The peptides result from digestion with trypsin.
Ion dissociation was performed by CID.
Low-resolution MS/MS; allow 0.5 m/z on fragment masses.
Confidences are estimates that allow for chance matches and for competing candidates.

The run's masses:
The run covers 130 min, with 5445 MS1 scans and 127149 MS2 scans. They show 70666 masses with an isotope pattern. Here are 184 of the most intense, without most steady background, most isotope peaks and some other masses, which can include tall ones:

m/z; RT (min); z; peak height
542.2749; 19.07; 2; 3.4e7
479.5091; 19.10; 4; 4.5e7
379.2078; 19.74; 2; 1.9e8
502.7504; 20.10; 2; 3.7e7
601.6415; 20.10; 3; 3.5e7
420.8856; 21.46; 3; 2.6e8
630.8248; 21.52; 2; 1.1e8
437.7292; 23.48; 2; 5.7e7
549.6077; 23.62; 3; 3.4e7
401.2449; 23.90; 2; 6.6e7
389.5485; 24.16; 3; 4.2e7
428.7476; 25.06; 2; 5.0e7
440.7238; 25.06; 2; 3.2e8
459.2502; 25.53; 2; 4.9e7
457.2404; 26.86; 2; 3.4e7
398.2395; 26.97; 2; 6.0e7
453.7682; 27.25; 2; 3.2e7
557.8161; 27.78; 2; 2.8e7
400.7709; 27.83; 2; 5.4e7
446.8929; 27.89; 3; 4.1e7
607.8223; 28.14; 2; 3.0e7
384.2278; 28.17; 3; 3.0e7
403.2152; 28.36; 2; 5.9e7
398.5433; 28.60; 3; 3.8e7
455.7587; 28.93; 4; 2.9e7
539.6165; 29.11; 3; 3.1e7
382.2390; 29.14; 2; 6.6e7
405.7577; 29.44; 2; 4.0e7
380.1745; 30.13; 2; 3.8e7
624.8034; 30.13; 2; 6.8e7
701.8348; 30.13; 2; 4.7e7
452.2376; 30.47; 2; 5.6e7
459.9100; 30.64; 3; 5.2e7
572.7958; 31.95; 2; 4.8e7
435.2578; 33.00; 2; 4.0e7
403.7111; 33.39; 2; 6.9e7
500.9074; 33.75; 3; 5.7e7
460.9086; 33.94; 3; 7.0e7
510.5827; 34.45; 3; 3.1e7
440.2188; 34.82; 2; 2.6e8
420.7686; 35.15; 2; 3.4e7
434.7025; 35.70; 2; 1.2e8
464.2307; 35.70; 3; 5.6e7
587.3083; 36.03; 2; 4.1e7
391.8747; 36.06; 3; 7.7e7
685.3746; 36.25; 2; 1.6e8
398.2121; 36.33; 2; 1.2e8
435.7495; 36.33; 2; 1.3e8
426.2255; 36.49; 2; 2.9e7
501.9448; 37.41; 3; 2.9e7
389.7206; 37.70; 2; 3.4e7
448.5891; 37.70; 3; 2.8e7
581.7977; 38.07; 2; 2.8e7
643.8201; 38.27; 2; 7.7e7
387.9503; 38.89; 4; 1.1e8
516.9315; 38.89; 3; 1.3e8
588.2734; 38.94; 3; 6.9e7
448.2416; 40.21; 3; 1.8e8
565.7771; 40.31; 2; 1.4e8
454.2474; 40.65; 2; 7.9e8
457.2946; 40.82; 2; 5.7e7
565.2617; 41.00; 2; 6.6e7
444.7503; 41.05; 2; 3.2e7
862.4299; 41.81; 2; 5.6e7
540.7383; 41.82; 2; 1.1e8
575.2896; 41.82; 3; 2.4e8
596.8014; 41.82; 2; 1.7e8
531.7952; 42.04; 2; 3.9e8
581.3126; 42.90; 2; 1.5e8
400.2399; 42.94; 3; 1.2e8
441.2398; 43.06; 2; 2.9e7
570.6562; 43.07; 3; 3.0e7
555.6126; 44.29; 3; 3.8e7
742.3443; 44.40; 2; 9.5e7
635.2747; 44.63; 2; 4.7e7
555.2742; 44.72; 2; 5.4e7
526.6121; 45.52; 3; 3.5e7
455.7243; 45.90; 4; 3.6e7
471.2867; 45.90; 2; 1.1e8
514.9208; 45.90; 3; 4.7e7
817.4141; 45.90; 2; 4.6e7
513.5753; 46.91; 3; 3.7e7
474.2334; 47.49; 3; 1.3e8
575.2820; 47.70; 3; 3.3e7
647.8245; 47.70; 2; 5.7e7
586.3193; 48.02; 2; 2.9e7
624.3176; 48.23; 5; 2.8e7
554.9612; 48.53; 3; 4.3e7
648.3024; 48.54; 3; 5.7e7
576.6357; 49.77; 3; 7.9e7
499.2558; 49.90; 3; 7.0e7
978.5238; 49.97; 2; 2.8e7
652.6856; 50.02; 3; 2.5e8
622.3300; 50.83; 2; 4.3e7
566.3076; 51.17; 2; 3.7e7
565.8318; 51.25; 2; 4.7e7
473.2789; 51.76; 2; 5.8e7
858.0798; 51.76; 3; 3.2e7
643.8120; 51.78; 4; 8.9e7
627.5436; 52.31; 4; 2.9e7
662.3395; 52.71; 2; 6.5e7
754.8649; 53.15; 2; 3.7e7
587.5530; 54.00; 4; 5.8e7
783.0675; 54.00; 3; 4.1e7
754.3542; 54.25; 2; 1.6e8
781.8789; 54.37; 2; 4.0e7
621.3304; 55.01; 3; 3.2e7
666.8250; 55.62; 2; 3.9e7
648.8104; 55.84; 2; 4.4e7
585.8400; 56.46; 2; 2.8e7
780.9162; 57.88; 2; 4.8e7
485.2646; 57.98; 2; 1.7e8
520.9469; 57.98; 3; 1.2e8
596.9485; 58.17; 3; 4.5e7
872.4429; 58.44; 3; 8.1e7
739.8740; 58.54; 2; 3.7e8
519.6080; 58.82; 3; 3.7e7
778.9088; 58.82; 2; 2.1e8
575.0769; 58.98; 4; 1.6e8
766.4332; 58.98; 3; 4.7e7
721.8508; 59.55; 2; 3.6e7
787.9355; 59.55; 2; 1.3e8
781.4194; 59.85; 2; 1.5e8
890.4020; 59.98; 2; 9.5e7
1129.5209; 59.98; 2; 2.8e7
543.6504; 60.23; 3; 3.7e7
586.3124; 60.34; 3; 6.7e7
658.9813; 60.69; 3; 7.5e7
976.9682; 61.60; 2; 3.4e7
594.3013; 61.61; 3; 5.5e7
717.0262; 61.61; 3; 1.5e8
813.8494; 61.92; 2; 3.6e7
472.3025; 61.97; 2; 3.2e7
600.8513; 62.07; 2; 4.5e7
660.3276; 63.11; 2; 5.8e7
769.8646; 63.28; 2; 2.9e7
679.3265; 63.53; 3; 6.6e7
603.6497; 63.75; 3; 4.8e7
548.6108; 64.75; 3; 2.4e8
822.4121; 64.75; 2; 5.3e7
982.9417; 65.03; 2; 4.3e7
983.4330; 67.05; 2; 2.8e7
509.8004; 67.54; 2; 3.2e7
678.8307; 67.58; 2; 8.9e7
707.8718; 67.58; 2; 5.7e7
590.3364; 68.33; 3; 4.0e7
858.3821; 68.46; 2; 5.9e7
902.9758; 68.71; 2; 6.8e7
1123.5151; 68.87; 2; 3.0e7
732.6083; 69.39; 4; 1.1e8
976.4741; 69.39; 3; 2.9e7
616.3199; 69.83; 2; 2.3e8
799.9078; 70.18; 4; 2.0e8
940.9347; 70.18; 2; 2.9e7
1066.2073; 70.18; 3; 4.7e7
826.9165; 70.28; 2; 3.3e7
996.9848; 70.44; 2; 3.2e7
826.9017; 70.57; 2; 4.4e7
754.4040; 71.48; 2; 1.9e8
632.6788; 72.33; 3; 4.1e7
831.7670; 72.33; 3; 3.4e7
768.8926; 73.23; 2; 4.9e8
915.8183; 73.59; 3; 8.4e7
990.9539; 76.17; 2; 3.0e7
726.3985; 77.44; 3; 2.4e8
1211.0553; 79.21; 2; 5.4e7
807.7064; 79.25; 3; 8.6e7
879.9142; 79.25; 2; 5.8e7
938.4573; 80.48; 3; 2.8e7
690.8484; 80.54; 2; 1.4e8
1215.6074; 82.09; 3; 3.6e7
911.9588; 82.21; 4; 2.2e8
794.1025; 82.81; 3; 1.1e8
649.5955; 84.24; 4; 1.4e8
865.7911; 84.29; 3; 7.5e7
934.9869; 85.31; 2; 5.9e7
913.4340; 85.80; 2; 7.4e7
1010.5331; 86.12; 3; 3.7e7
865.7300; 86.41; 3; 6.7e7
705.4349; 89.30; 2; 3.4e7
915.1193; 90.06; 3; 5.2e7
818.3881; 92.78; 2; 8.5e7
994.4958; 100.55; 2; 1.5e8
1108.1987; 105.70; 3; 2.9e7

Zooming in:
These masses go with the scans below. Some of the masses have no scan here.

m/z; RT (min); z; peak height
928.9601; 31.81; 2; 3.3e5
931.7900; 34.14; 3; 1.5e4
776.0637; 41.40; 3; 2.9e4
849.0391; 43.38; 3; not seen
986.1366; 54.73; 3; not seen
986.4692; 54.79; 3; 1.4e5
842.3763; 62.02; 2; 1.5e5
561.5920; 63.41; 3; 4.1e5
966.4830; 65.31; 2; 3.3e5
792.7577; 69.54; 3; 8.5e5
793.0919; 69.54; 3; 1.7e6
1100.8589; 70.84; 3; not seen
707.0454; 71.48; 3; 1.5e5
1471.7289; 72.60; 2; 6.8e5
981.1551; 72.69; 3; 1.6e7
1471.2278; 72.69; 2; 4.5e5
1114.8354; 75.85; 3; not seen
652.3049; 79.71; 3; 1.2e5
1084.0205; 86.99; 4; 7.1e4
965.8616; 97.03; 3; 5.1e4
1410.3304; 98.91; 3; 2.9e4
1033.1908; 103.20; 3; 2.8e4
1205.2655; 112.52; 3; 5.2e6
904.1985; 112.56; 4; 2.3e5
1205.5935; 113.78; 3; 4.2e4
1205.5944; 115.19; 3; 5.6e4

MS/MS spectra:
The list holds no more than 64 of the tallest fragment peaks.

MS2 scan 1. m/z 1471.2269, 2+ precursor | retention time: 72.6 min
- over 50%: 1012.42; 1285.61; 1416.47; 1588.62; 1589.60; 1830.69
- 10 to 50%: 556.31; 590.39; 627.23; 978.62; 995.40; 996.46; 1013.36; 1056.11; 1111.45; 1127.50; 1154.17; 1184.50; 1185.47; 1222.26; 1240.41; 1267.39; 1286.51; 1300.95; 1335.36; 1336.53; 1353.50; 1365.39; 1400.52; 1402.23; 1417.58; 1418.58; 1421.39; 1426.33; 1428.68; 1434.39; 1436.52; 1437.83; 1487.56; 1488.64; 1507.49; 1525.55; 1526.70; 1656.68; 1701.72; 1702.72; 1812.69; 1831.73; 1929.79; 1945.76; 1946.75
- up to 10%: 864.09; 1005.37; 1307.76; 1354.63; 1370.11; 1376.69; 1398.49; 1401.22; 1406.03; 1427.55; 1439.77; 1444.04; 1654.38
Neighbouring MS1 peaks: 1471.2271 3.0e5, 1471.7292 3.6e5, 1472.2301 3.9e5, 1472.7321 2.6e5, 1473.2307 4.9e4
Ranked matches:
  IVEYLQSYDEITAMTGDGVNDAPALKK	99%
Explained peaks: 1012.42 [y10] | 1588.62 [y16] | 1416.47 [y14] | 1589.60 [y16 M+1] | 1285.61 [y13] | 1830.69 [y18] | 1013.36 [y10 M+1] | 627.23 [y6] | 1184.50 [y12] | 1417.58 [y14 M+1] | 1286.51 [y13 M+1] | 1831.73 [y18 M+1] | 1487.56 [y15] | 1488.64 [y15 M+1] | 1945.76 [y19] | 1656.68 [b14] | 556.31 [y5] | 1353.50 [b11] | 1185.47 [y12 M+1] | 1929.79 [b17] | 1507.49 [b13-H2O] | 1701.72 [y17] | 1436.52 [b12-H2O] | 1525.55 [b13] | 1240.41 [b10] | 1702.72 [y17 M+1] | 1127.50 [y11] | 995.40 [y10-NH3] | 1111.45 [b9] | 1526.70 [b13 M+1] | 1354.63 [b11 M+1]

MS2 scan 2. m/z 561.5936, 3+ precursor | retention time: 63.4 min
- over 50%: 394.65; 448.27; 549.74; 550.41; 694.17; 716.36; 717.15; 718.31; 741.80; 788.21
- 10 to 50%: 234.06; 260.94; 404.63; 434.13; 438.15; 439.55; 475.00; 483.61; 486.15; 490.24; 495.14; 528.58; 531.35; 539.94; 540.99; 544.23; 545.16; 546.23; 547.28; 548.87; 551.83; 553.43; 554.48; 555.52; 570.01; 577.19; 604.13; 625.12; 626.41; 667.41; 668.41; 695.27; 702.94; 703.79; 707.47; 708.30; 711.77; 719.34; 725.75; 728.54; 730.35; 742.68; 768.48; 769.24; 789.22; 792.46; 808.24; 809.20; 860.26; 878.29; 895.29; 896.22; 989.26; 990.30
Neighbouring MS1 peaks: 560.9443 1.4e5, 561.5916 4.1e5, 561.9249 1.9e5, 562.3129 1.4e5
Ranked matches:
  MEIDDLASNMETVSK	99%
Explained peaks: 448.27 [y8^2+] | 717.15 [b6] | 394.65 [b7^2+] | 788.21 [b7] | 716.36 [b13-H2O^2+] | 718.31 [b6 M+1] | 694.17 [y6] | 438.15 [b8^2+] | 551.83 [b10-H2O^2+] | 434.13 [y4] | 555.52 [precursor-H2O^3+] | 895.29 [y8] | 989.26 [b9] | 234.06 [y2] | 808.24 [y7] | 604.13 [b5] | 789.22 [b7 M+1] | 404.63 [y7^2+] | 260.94 [b2] | 495.14 [b9^2+] | 769.24 [b14^2+] | 483.61 [y9^2+] | 486.15 [b9-H2O^2+] | 711.77 [y13^2+] | 990.30 [b9 M+1] | 809.20 [y7 M+1] | 625.12 [b11^2+] | 695.27 [y6 M+1] | 896.22 [y8 M+1]

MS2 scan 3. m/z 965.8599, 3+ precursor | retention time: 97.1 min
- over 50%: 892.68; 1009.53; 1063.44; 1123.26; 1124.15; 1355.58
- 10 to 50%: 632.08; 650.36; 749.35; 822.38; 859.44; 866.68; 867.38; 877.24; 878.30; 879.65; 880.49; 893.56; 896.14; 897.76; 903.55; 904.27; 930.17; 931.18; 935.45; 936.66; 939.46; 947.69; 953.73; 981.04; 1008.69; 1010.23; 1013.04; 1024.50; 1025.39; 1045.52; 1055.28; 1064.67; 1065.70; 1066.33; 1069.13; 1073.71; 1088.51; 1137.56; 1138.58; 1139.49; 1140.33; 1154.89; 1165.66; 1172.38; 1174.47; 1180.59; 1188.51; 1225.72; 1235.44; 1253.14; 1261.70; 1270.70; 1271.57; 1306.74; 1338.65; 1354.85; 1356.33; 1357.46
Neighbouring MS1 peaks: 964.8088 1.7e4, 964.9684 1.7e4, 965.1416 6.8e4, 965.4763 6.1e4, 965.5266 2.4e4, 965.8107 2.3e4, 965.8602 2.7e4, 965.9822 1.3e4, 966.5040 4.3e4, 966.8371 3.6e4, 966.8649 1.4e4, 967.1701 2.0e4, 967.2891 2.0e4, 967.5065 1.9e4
Ranked matches:
  VQVPQVMLELPGTQVAGGDLLVGEGIFK with an M+1 precursor	30%
Explained peaks: 1123.26 [b22^2+] | 879.65 [y18^2+] | 1137.56 [b10] | 749.35 [y7] | 650.36 [y6] | 1172.38 [y23^2+] | 1024.50 [b9]

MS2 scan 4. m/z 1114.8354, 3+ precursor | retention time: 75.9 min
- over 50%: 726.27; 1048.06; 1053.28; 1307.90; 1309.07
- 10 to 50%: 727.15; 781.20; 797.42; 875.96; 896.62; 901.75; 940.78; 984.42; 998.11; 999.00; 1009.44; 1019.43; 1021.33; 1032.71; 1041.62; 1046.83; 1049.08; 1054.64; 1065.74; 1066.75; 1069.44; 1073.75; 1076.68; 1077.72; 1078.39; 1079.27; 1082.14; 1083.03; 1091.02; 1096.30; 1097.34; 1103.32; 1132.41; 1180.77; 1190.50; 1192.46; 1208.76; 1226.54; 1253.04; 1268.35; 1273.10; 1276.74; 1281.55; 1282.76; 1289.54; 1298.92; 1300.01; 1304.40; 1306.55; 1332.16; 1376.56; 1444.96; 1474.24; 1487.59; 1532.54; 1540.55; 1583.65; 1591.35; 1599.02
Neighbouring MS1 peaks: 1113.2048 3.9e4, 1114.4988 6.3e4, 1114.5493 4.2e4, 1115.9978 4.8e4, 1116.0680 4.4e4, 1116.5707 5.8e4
Ranked matches: none found

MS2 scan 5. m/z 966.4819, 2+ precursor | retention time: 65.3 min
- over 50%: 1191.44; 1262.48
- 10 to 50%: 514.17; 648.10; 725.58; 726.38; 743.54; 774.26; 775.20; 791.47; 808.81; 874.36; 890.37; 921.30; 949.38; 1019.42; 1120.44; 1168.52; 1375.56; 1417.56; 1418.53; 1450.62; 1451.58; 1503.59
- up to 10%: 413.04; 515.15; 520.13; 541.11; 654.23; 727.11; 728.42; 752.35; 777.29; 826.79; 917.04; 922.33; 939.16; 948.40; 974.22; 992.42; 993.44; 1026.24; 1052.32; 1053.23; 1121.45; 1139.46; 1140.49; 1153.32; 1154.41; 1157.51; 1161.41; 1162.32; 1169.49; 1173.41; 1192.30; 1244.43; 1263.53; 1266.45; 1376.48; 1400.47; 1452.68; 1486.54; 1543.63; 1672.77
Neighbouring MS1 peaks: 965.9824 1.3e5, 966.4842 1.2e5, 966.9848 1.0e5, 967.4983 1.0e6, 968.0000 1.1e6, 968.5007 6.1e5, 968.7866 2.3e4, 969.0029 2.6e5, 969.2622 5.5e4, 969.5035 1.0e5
Ranked matches:
  SYVMPNAPVDETIPLER with an M+1 precursor	30%
  LIYSTSLTMFPTNNNSK with an M+1 precursor	15%
Explained peaks (top candidate): 514.17 [y4] | 1451.58 [y13 M+1] | 1450.62 [y13] | 791.47 [y14^2+] | 1417.56 [b13] | 1168.52 [y10] | 1418.53 [b13 M+1] | 1169.49 [y10 M+1] | 1400.47 [b13-NH3] | 515.15 [y4 M+1] | 728.42 [y6] | 1486.54 [a14]

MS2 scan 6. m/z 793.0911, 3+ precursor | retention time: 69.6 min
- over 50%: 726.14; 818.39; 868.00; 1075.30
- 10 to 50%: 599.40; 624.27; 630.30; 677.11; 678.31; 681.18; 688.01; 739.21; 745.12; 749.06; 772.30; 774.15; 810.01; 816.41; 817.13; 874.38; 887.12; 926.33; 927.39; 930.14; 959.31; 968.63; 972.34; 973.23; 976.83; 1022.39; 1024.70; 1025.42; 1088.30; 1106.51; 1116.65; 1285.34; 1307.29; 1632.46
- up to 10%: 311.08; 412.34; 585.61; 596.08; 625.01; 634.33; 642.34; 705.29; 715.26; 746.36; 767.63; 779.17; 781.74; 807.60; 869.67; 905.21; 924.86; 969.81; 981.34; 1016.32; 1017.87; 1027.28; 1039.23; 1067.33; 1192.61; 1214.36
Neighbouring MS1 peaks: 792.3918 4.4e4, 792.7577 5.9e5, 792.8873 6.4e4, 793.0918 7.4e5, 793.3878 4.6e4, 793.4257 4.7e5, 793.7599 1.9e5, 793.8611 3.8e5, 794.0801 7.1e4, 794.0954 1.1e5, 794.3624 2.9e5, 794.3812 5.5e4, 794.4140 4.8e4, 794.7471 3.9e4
Ranked matches:
  NITLSLVANPSHLEAADPVVMGK with an M+1 precursor	60%
  NITLSLVAN[Deamidated]PSHLEAADPVVMGK	15%
Explained peaks (top candidate): 1075.30 [y21^2+] | 868.00 [y17^2+] | 818.39 [y16^2+] | 726.14 [y14^2+] | 816.41 [y8 or b16^2+] | 874.38 [b17^2+] | 972.34 [b19^2+] | 772.30 [b15-NH3^2+ or b15-H2O^2+] | 926.33 [b9] | 1024.70 [y20^2+] | 624.27 [b12^2+ or b6-H2O] | 745.12 [y7 or b14^2+] | 927.39 [b9 M+1] | 677.11 [y13^2+] | 681.18 [b13^2+] | 630.30 [y6] | 887.12 [y9] | 1106.51 [b22-H2O^2+] | 642.34 [b6] | 924.86 [y18^2+] | 1016.32 [y10] | 311.08 [b3-H2O]

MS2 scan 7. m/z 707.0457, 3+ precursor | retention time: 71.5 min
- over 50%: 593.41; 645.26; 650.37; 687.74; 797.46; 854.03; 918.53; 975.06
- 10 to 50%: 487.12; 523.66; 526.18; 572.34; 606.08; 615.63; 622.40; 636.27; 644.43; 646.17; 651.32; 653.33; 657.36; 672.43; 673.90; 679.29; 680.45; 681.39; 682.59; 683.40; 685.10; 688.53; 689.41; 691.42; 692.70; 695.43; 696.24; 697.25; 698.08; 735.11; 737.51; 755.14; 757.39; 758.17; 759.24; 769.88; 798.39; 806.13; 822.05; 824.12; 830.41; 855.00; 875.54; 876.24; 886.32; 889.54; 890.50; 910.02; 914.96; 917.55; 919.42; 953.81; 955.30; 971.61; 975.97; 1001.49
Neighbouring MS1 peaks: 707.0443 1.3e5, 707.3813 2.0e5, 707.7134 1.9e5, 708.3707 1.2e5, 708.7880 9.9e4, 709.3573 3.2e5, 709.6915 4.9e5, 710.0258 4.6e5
Ranked matches:
  VAIQ[Deamidated]LNDTHPSLAIPELMR	85%
  VAIQLN[Deamidated]DTHPSLAIPELMR	5%
Same sequence; the site is what is uncertain.
Explained peaks (top candidate): 918.53 [y16^2+] | 650.37 [y17^3+] | 854.03 [y15^2+] | 975.06 [y17^2+] | 797.46 [y14^2+] | 645.26 [y5] | 622.40 [b6-H2O] | 681.39 [b13^2+]

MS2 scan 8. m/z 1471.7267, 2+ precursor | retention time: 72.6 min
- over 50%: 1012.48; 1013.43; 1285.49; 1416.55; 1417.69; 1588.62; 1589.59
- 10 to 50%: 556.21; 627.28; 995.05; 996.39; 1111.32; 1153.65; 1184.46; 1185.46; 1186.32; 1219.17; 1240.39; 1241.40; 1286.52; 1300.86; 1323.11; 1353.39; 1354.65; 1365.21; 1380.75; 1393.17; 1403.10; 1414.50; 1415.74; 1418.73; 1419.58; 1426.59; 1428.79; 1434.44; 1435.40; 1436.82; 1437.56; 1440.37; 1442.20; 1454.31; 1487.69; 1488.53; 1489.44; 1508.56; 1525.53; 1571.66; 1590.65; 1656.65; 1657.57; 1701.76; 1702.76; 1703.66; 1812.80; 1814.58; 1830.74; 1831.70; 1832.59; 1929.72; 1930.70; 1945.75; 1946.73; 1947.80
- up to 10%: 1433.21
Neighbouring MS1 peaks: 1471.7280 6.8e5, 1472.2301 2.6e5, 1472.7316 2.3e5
Ranked matches:
  IVEYLQSYDEITAMTGDGVNDAPALKK with an M+1 precursor	90%
Explained peaks: 1012.48 [y10] | 1416.55 [y14] | 1013.43 [y10 M+1] | 1285.49 [y13] | 1417.69 [y14 M+1] | 1589.59 [y16 M+1] | 1588.62 [y16] | 627.28 [y6] | 1830.74 [y18] | 1286.52 [y13 M+1] | 1831.70 [y18 M+1] | 1701.76 [y17] | 1184.46 [y12] | 1929.72 [b17] | 556.21 [y5] | 1930.70 [b17 M+1] | 1702.76 [y17 M+1] | 1508.56 [b13-NH3] | 1812.80 [y18-H2O] | 1571.66 [y16-NH3] | 1240.39 [b10] | 1656.65 [b14] | 1185.46 [y12 M+1] | 1414.50 [y26^2+] | 1111.32 [b9] | 1219.17 [y23^2+] | 1487.69 [y15] | 1525.53 [b13] | 1365.21 [y25^2+] | 996.39 [b8] | 1945.75 [y19] | 1353.39 [b11] | 1426.59 [a12] | 1241.40 [b10 M+1] | 1437.56 [b12-NH3] | 1657.57 [b14 M+1] | 1814.58 [b16]

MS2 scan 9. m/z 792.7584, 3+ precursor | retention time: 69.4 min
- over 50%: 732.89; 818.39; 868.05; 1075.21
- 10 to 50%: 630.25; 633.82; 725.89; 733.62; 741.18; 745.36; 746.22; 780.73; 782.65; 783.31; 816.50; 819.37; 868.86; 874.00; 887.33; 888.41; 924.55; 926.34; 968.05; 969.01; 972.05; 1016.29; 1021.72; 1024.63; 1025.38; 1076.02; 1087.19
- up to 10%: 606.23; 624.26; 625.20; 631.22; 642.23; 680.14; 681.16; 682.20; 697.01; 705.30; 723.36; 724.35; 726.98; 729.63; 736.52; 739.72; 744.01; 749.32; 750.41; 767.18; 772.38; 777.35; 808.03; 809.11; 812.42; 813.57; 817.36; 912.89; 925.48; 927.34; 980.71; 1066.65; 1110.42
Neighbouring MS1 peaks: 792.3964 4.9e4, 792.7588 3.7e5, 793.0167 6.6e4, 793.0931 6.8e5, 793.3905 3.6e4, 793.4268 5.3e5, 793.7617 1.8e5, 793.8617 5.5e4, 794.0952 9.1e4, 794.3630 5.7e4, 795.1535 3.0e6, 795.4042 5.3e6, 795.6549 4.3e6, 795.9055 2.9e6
Ranked matches:
  NITLSLVANPSHLEAADPVVMGK	99%
Explained peaks: 1075.21 [y21^2+] | 868.05 [y17^2+] | 818.39 [y16^2+] | 968.05 [y19^2+] | 745.36 [y7 or b14^2+] | 725.89 [y14^2+] | 816.50 [b16^2+ or y8] | 1021.72 [b20^2+] | 874.00 [b17^2+] | 630.25 [y6] | 887.33 [y9] | 633.82 [y12^2+] | 1087.19 [b21^2+] | 1024.63 [y20^2+] | 926.34 [b9] | 741.18 [b7] | 924.55 [y18^2+] | 780.73 [b15^2+] | 782.65 [y15^2+] | 1016.29 [y10] | 888.41 [y9 M+1] | 972.05 [b19^2+] | 681.16 [b13^2+] | 624.26 [b12^2+ or b6-H2O] | 812.42 [b8] | 1110.42 [b11] | 642.23 [b6] | 927.34 [b9 M+1] | 723.36 [b7-H2O] | 631.22 [y6 M+1]

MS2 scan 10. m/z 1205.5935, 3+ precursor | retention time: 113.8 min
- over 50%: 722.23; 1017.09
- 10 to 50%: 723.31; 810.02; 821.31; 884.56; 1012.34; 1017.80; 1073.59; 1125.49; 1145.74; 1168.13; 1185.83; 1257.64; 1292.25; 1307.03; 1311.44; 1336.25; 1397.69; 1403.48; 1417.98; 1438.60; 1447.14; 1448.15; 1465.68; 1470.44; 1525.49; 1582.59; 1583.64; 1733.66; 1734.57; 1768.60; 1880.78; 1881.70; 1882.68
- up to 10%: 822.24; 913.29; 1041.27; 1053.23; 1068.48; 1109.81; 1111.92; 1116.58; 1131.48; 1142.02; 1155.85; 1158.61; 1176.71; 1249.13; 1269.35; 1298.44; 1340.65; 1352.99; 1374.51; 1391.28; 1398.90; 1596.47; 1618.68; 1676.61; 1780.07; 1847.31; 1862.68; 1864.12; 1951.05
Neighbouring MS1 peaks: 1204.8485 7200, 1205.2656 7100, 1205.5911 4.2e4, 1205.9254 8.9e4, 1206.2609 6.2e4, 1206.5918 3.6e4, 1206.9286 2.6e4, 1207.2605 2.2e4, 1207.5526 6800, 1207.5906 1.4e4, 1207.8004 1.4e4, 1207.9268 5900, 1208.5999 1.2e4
Ranked matches:
  AVAQDN[Deamidated]TENPDLSIIWIDPDDFPLLVPYWEK	35%
  AVAQDNTEN[Deamidated]PDLSIIWIDPDDFPLLVPYWEK	35%
  AVAQ[Deamidated]DNTENPDLSIIWIDPDDFPLLVPYWEK	15%
Same sequence; the site is what is uncertain.
Explained peaks (top candidate): 722.23 [y5] | 1017.09 [y16^2+] | 723.31 [y5 M+1] | 1447.14 [b26^2+] | 1582.59 [b15] | 1397.69 [b25^2+] | 1583.64 [b15 M+1] | 1881.70 [b17] | 821.31 [y6] | 1336.25 [y22^2+] | 1733.66 [y14] | 1768.60 [b16] | 1882.68 [b17 M+1] | 810.02 [y13^2+] | 1734.57 [y14 M+1] | 1073.59 [y17^2+] | 1269.35 [b12] | 1618.68 [y13] | 1041.27 [b10] | 822.24 [y6 M+1]

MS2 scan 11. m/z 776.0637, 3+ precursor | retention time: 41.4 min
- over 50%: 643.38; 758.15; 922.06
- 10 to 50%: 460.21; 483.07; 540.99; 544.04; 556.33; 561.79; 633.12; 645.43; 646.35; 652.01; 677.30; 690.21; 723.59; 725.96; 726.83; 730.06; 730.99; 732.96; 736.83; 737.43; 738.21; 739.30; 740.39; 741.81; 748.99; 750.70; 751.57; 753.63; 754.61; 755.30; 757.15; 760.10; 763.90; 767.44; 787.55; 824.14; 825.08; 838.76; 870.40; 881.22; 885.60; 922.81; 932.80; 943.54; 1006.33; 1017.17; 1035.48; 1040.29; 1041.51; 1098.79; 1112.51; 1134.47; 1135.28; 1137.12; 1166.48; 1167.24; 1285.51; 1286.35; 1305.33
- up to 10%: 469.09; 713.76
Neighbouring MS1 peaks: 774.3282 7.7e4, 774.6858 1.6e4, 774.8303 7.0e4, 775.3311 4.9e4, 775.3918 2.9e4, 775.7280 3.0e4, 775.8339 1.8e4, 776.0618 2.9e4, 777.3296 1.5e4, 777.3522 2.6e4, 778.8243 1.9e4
Ranked matches:
  NLSPAPASSSQGPPPQGPVSPGPAK with an M+1 precursor	40%
  N[Deamidated]LSPAPASSSQGPPPQGPVSPGPAK	5%
Explained peaks (top candidate): 643.38 [y14^2+] | 922.06 [y20^2+] | 1006.33 [y22^2+ or b22^2+] | 750.70 [y16^2+] | 738.21 [b8] | 1040.29 [b11] | 1285.51 [y14] | 556.33 [y6] | 825.08 [b9] | 483.07 [b5] | 787.55 [b17^2+] | 633.12 [b7-H2O] | 885.60 [b19^2+] | 1286.35 [y14 M+1] | 469.09 [y5]

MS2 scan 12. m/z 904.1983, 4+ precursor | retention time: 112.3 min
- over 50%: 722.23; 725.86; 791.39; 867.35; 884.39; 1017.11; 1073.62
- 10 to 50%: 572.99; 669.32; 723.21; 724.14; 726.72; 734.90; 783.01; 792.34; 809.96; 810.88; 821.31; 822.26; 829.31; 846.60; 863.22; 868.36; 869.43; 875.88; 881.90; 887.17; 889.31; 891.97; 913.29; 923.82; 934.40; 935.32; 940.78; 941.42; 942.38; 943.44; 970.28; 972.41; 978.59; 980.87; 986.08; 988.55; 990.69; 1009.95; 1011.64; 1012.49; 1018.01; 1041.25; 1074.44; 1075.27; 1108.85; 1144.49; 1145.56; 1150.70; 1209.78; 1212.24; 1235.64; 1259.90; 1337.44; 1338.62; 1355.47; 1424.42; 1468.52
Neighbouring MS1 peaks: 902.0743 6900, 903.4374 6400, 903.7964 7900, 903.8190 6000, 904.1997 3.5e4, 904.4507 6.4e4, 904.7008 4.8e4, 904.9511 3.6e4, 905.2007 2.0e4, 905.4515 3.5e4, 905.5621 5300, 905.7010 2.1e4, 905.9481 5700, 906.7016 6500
Ranked matches:
  AVAQDNTENPDLSIIWIDPDDFPLLVPYWEK	90%
Explained peaks: 884.39 [b16^2+] | 1073.62 [y17^2+] | 722.23 [y5] | 1017.11 [y16^2+] | 867.35 [y14^2+] | 791.39 [b15^2+] | 572.99 [y9^2+] | 821.31 [y6] | 940.78 [b17^2+] | 723.21 [y5 M+1] | 1337.44 [b13-H2O] | 943.44 [b9] | 809.96 [y13^2+] | 1468.52 [b14] | 1144.49 [y9] | 1235.64 [b22^2+] | 1338.62 [b13-H2O M+1] | 829.31 [b8] | 934.40 [y7] | 923.82 [y15^2+] | 1145.56 [y9 M+1] | 822.26 [y6 M+1] | 1355.47 [b13]

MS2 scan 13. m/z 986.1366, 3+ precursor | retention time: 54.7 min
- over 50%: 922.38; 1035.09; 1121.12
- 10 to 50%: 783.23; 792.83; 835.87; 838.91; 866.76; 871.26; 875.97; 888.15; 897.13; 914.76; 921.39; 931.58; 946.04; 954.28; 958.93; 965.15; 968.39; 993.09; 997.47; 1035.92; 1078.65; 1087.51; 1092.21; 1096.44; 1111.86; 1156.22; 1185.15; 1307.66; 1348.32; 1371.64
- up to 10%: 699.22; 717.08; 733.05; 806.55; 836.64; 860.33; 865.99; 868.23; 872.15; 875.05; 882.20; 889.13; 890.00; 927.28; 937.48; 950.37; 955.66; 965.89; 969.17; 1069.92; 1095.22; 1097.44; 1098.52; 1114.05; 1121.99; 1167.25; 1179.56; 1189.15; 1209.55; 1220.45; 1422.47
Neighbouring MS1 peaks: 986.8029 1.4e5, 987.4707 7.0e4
Ranked matches:
  LTEDEEGNPQLQQHQLITVTMSSDSR	99%
Explained peaks: 1035.09 [y18^2+] | 922.38 [y16^2+] | 783.23 [y7] | 1371.64 [y24^2+] | 1096.44 [y10] | 871.26 [b8-NH3] | 888.15 [b8] | 1092.21 [y19^2+] | 1185.15 [y21^2+] | 968.39 [b9-NH3] | 1087.51 [b19^2+] | 1348.32 [b24^2+] | 872.15 [b8-NH3 M+1] | 882.20 [y8] | 1097.44 [y10 M+1] | 889.13 [b8 M+1] | 717.08 [b6] | 699.22 [b6-H2O] | 860.33 [a8]

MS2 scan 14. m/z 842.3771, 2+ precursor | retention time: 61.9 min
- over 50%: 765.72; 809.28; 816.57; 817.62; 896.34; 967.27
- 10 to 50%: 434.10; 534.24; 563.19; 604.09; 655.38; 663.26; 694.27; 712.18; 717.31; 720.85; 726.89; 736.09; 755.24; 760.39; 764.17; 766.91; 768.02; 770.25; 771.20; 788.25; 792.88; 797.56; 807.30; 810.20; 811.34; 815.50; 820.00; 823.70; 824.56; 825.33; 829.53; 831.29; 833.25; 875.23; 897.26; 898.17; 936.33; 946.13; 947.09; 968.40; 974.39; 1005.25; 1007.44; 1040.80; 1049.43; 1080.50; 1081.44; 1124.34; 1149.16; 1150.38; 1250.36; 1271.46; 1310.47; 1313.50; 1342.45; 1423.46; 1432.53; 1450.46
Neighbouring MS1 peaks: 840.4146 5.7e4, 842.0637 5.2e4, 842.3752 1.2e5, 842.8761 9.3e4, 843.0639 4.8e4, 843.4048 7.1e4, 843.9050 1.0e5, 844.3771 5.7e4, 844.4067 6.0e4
Relative to scan 2, the neutral mass is about 0.98 Da heavier. Shared peaks include that scan's b5, b6, b7, y4, y6 and y13^2+.
Ranked matches:
  MEIDDLASN[Deamidated]METVSK	98%
Explained peaks: 896.34 [y8] | 967.27 [y9] | 809.28 [y7] | 788.25 [b7] | 717.31 [b6] | 1450.46 [b13] | 968.40 [y9 M+1] | 1310.47 [y12] | 1080.50 [y10] | 897.26 [y8 M+1] | 833.25 [precursor-H2O^2+] | 810.20 [y7 M+1] | 604.09 [b5] | 1081.44 [y10 M+1] | 563.19 [y5] | 875.23 [b8] | 1432.53 [b13-H2O] | 1423.46 [y13] | 712.18 [y13^2+] | 770.25 [b7-H2O] | 434.10 [y4] | 1250.36 [b11] | 694.27 [y6]

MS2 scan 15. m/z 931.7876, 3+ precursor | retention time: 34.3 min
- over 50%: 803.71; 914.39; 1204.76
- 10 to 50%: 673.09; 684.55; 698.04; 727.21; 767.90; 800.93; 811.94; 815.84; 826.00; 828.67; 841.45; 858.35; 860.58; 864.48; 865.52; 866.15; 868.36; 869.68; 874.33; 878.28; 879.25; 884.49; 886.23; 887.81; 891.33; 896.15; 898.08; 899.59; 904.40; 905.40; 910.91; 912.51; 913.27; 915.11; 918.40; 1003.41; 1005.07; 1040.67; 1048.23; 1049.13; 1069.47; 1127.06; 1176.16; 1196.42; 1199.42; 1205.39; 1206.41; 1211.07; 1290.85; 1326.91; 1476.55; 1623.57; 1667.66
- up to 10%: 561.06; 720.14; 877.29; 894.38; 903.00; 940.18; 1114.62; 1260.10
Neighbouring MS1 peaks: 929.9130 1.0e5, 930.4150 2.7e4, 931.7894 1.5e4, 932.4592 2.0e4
Ranked matches:
  AAAGDGPSASEKEPSAPATEKDLSPPNAK	90%
Explained peaks: 803.71 [y24^3+] | 1204.76 [y24^2+] | 914.39 [b11] | 913.27 [b20^2+] | 811.94 [y16^2+] | 841.45 [y8] | 1290.85 [y26^2+] | 1199.42 [y11] | 1176.16 [y23^2+] | 698.04 [b9] | 1005.07 [y19^2+] | 884.49 [y27^3+] | 720.14 [y14^2+]

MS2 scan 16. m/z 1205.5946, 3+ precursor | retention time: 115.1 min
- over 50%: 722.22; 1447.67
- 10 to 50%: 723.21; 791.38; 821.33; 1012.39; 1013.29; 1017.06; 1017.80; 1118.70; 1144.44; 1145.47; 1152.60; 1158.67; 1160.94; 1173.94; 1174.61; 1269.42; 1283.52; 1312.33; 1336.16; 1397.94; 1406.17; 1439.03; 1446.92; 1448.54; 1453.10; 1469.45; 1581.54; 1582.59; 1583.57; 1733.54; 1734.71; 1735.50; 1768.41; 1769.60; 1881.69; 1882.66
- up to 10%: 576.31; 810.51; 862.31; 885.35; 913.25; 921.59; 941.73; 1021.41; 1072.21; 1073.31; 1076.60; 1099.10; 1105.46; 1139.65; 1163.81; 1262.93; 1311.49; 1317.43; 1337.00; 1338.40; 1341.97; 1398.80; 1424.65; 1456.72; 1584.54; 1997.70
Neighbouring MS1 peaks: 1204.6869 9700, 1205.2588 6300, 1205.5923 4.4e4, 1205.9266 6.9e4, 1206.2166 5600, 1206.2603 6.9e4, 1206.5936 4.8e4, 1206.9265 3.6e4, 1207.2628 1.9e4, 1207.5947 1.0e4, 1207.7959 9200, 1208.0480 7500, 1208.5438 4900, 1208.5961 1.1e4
Ranked matches:
  AVAQDN[Deamidated]TENPDLSIIWIDPDDFPLLVPYWEK	35%
  AVAQDNTEN[Deamidated]PDLSIIWIDPDDFPLLVPYWEK	35%
  AVAQ[Deamidated]DNTENPDLSIIWIDPDDFPLLVPYWEK	15%
Same sequence; the site is what is uncertain.
Explained peaks (top candidate): 722.22 [y5] | 1447.67 [b26^2+] | 1017.06 [y16^2+] | 1882.66 [b17 M+1] | 1582.59 [b15] | 1881.69 [b17] | 723.21 [y5 M+1] | 1144.44 [y9] | 1583.57 [b15 M+1] | 821.33 [y6] | 1269.42 [b12] | 1733.54 [y14] | 1397.94 [b25^2+] | 1469.45 [b14] | 1173.94 [y19^2+] | 1336.16 [y22^2+] | 1145.47 [y9 M+1] | 1073.31 [y17^2+] | 941.73 [b17^2+] | 1105.46 [b20^2+] | 885.35 [b16^2+] | 1338.40 [b13-H2O]

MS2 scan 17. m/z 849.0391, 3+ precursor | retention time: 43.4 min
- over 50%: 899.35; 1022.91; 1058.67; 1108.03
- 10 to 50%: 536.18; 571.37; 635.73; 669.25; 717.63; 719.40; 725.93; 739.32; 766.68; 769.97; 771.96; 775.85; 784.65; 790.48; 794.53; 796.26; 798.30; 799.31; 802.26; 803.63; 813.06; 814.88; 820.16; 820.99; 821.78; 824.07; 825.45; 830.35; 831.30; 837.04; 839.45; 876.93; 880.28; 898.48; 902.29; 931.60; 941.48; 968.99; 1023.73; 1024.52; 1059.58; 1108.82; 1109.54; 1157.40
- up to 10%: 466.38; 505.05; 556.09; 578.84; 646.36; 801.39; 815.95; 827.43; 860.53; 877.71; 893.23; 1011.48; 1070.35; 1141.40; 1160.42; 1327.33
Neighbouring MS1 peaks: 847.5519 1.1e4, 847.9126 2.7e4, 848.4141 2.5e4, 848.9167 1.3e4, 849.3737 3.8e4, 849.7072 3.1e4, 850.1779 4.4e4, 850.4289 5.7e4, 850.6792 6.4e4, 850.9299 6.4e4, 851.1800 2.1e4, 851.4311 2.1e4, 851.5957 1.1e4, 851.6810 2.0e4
Ranked matches:
  GSSVVAYEGQSWHDYC[Carbamidomethyl]FHC[Carbamidomethyl]KK	90%
Explained peaks: 1108.03 [y17^2+] | 1022.91 [y15^2+] | 1058.67 [y16^2+] | 941.48 [y14^2+] | 876.93 [y13^2+] | 784.65 [y11^2+] | 1157.40 [y8] | 719.40 [y5] | 646.36 [b7-H2O]

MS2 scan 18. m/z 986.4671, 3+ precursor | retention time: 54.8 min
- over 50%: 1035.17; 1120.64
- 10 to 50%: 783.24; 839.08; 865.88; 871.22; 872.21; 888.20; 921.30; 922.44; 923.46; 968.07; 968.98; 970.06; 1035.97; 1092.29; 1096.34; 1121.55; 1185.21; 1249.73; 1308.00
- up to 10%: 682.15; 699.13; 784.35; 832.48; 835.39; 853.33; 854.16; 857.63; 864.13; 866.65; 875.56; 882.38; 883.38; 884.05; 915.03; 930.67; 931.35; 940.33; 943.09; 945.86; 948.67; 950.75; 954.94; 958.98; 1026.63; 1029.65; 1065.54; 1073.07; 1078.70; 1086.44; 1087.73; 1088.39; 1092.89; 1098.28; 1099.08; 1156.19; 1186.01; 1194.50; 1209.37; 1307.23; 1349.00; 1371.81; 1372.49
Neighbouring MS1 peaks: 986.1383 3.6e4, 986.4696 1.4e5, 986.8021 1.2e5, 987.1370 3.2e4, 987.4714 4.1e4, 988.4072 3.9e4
Ranked matches:
  LTEDEEGNPQLQQHQLITVTMSSDSR with an M+1 precursor	85%
Explained peaks: 1035.17 [y18^2+] | 1120.64 [y20^2+] | 922.44 [y16^2+] | 783.24 [y7] | 1185.21 [y21^2+] | 1249.73 [y22^2+] | 1096.34 [y10] | 888.20 [b8] | 1092.29 [y19^2+] | 871.22 [b8-NH3] | 1087.73 [b19^2+] | 1371.81 [y24^2+] | 682.15 [y6] | 882.38 [y8] | 1307.23 [y23^2+] | 1209.37 [y11 or b11-NH3] | 784.35 [y7 M+1] | 699.13 [b6-H2O] | 883.38 [y8 M+1]

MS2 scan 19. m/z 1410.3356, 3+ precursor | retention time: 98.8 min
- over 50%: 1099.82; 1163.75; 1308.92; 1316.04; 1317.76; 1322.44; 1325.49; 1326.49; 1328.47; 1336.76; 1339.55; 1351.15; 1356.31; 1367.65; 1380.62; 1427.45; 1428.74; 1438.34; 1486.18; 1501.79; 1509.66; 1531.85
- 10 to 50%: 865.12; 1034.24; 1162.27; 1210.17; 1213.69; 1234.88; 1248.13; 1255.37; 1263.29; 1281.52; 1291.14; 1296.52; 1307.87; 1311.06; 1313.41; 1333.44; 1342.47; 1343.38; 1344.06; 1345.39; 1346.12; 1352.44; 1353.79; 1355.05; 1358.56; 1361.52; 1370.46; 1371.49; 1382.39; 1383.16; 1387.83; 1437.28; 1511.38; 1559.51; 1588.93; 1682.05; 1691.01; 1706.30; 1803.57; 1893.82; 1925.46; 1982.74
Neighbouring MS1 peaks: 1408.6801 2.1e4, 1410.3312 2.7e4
Ranked matches:
  NPVYEDFNFTEAPMFTQPLVN[Deamidated]TYAIAGYNATLNC[Carbamidomethyl]SVR	40%
  NPVYEDFNFTEAPMFTQPLVNTYAIAGYNATLNC[Carbamidomethyl]SVR with an M+1 precursor	15%
A deamidated peptide is hard to tell from a heavier isotope of the unmodified one.
Explained peaks (top candidate): 1356.31 [b11] | 1325.49 [y12] | 1163.75 [y21^2+] | 1438.34 [y13] | 1501.79 [y27^2+] | 1099.82 [y20^2+] | 1326.49 [y12 M+1] | 1509.66 [y14] | 1427.45 [b12] | 1691.01 [b30^2+] | 865.12 [b7] | 1034.24 [y9] | 1437.28 [y26^2+]

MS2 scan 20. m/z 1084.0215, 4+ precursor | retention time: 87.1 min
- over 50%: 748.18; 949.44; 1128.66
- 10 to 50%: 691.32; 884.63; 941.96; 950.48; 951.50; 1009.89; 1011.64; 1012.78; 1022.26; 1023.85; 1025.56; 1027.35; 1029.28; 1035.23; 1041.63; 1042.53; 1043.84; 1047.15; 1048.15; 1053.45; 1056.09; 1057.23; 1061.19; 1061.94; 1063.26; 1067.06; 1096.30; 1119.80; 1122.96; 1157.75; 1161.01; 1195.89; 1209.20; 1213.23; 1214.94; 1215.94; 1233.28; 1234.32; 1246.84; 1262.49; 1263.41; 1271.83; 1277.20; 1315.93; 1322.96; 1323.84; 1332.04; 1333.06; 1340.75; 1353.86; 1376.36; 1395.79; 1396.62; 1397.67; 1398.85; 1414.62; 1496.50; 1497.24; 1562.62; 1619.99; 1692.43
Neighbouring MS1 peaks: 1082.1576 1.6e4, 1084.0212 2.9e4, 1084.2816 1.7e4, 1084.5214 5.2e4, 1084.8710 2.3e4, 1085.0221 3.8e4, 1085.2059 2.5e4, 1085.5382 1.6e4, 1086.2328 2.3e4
Ranked matches:
  HSNALVDVLPPEADSSIMMLTSDQKPDVMYADIGGMDIQK with an M+1 precursor	55%
Explained peaks: 949.44 [b9] | 1128.66 [y31^3+] | 748.18 [y7] | 1047.15 [y10] | 950.48 [b9 M+1] | 1041.63 [b29^3+] | 1340.75 [b25^2+] | 1048.15 [y10 M+1] | 1496.50 [b28^2+] | 1157.75 [b32^3+] | 1096.30 [y30^3+] | 1061.19 [b20^2+] | 1029.28 [y10-H2O or b10-NH3] | 1056.09 [y19^2+] | 1692.43 [y31^2+] | 691.32 [y6]

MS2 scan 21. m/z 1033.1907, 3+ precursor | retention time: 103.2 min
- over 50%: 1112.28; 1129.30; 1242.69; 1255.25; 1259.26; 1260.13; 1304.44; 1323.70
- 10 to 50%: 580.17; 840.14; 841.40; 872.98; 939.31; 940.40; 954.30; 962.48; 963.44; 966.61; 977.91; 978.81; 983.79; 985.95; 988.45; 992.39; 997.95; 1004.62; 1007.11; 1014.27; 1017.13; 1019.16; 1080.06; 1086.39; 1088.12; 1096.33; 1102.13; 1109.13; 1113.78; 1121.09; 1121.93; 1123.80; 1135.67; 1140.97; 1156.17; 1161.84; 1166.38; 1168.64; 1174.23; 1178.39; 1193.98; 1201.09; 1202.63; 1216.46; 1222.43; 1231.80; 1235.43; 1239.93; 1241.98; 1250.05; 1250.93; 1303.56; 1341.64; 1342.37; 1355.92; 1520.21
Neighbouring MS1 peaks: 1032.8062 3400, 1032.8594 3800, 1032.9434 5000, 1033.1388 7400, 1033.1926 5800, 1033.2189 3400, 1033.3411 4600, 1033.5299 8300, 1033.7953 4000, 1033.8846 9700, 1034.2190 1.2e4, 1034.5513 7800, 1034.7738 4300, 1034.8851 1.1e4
Ranked matches: not identified

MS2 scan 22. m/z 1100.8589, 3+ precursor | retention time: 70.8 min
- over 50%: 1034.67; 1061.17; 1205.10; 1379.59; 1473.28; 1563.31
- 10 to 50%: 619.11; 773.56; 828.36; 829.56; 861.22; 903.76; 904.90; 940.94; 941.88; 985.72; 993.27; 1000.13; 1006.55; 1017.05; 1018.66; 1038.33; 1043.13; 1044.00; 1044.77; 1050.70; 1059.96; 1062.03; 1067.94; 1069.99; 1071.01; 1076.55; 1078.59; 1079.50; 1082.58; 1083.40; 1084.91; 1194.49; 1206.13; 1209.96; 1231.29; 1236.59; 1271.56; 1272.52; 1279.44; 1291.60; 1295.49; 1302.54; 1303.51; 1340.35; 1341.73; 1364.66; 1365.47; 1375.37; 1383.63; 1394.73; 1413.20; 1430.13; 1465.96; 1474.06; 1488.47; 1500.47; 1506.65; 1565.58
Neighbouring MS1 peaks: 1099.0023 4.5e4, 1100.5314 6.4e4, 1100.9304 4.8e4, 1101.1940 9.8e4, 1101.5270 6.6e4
Ranked matches:
  AVLASM[Oxidation]DNENMHTPDIGGQGTTSQAIQDIIR with an M+1 precursor	45%
Explained peaks: 1563.31 [b30^2+] | 1473.28 [y27^2+] | 1061.17 [b10] | 1043.13 [y9 or b10-H2O] | 1076.55 [y30^3+] | 985.72 [y19^2+] | 1078.59 [b21^2+] | 828.36 [y7] | 1302.54 [y12] | 1236.59 [b24^2+] | 1506.65 [b29^2+] | 1303.51 [y12 M+1] | 1062.03 [b10 M+1] | 1018.66 [b20-H2O^2+]

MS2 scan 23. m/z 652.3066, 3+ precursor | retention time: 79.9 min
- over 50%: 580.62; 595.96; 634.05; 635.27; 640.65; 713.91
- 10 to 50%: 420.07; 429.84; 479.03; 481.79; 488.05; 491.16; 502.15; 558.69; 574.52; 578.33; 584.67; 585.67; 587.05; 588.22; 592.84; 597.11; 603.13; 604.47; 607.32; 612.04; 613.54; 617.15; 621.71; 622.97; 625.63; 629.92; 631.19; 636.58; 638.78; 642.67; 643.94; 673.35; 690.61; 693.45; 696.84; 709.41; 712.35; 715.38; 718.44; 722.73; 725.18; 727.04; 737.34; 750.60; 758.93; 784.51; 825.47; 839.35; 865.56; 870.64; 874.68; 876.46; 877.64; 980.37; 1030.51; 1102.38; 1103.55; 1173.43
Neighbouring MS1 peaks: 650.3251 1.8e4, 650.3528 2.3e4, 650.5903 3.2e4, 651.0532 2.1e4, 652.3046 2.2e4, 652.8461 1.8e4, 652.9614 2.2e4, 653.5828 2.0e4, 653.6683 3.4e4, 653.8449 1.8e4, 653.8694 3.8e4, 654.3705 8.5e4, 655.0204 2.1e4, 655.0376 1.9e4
Ranked matches:
  EYQVENIVDTLC[Carbamidomethyl]ANMR	90%
Explained peaks: 643.94 [b11-H2O^2+] | 876.46 [b7] | 491.16 [y4] | 825.47 [b14^2+] | 502.15 [b4-H2O] | 980.37 [y8] | 631.19 [b5-H2O] | 420.07 [y3] | 865.56 [y7] | 718.44 [y12^2+]

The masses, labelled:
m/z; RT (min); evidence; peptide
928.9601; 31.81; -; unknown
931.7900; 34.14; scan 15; AAAGDGPSASEKEPSAPATEKDLSPPNAK
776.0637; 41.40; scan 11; NLSPAPASSSQGPPPQGPVSPGPAK with an M+1 precursor (only a guess)
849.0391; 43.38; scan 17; GSSVVAYEGQSWHDYC[Carbamidomethyl]FHC[Carbamidomethyl]KK
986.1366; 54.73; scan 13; LTEDEEGNPQLQQHQLITVTMSSDSR
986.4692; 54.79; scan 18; LTEDEEGNPQLQQHQLITVTMSSDSR with an M+1 precursor
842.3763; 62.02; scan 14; MEIDDLASN[Deamidated]METVSK
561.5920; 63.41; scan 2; MEIDDLASNMETVSK
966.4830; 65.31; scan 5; SYVMPNAPVDETIPLER with an M+1 precursor (only a guess)
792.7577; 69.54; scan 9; NITLSLVANPSHLEAADPVVMGK
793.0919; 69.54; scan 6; NITLSLVANPSHLEAADPVVMGK with an M+1 precursor (uncertain)
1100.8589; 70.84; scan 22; AVLASM[Oxidation]DNENMHTPDIGGQGTTSQAIQDIIR with an M+1 precursor (only a guess)
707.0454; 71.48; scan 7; VAIQ[Deamidated]LNDTHPSLAIPELMR (site uncertain)
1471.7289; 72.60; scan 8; IVEYLQSYDEITAMTGDGVNDAPALKK with an M+1 precursor
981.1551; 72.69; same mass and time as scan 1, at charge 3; IVEYLQSYDEITAMTGDGVNDAPALKK
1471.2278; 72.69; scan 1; IVEYLQSYDEITAMTGDGVNDAPALKK
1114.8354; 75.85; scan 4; unknown
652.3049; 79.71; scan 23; EYQVENIVDTLC[Carbamidomethyl]ANMR
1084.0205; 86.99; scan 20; HSNALVDVLPPEADSSIMMLTSDQKPDVMYADIGGMDIQK with an M+1 precursor (uncertain)
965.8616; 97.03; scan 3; VQVPQVMLELPGTQVAGGDLLVGEGIFK with an M+1 precursor (only a guess)
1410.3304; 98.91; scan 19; NPVYEDFNFTEAPMFTQPLVN[Deamidated]TYAIAGYNATLNC[Carbamidomethyl]SVR (only a guess)
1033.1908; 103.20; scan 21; unknown
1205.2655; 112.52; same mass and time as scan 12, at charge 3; AVAQDNTENPDLSIIWIDPDDFPLLVPYWEK
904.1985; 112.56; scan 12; AVAQDNTENPDLSIIWIDPDDFPLLVPYWEK
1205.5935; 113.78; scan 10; AVAQDN[Deamidated]TENPDLSIIWIDPDDFPLLVPYWEK (site uncertain)
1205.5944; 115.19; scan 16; AVAQDN[Deamidated]TENPDLSIIWIDPDDFPLLVPYWEK (site uncertain)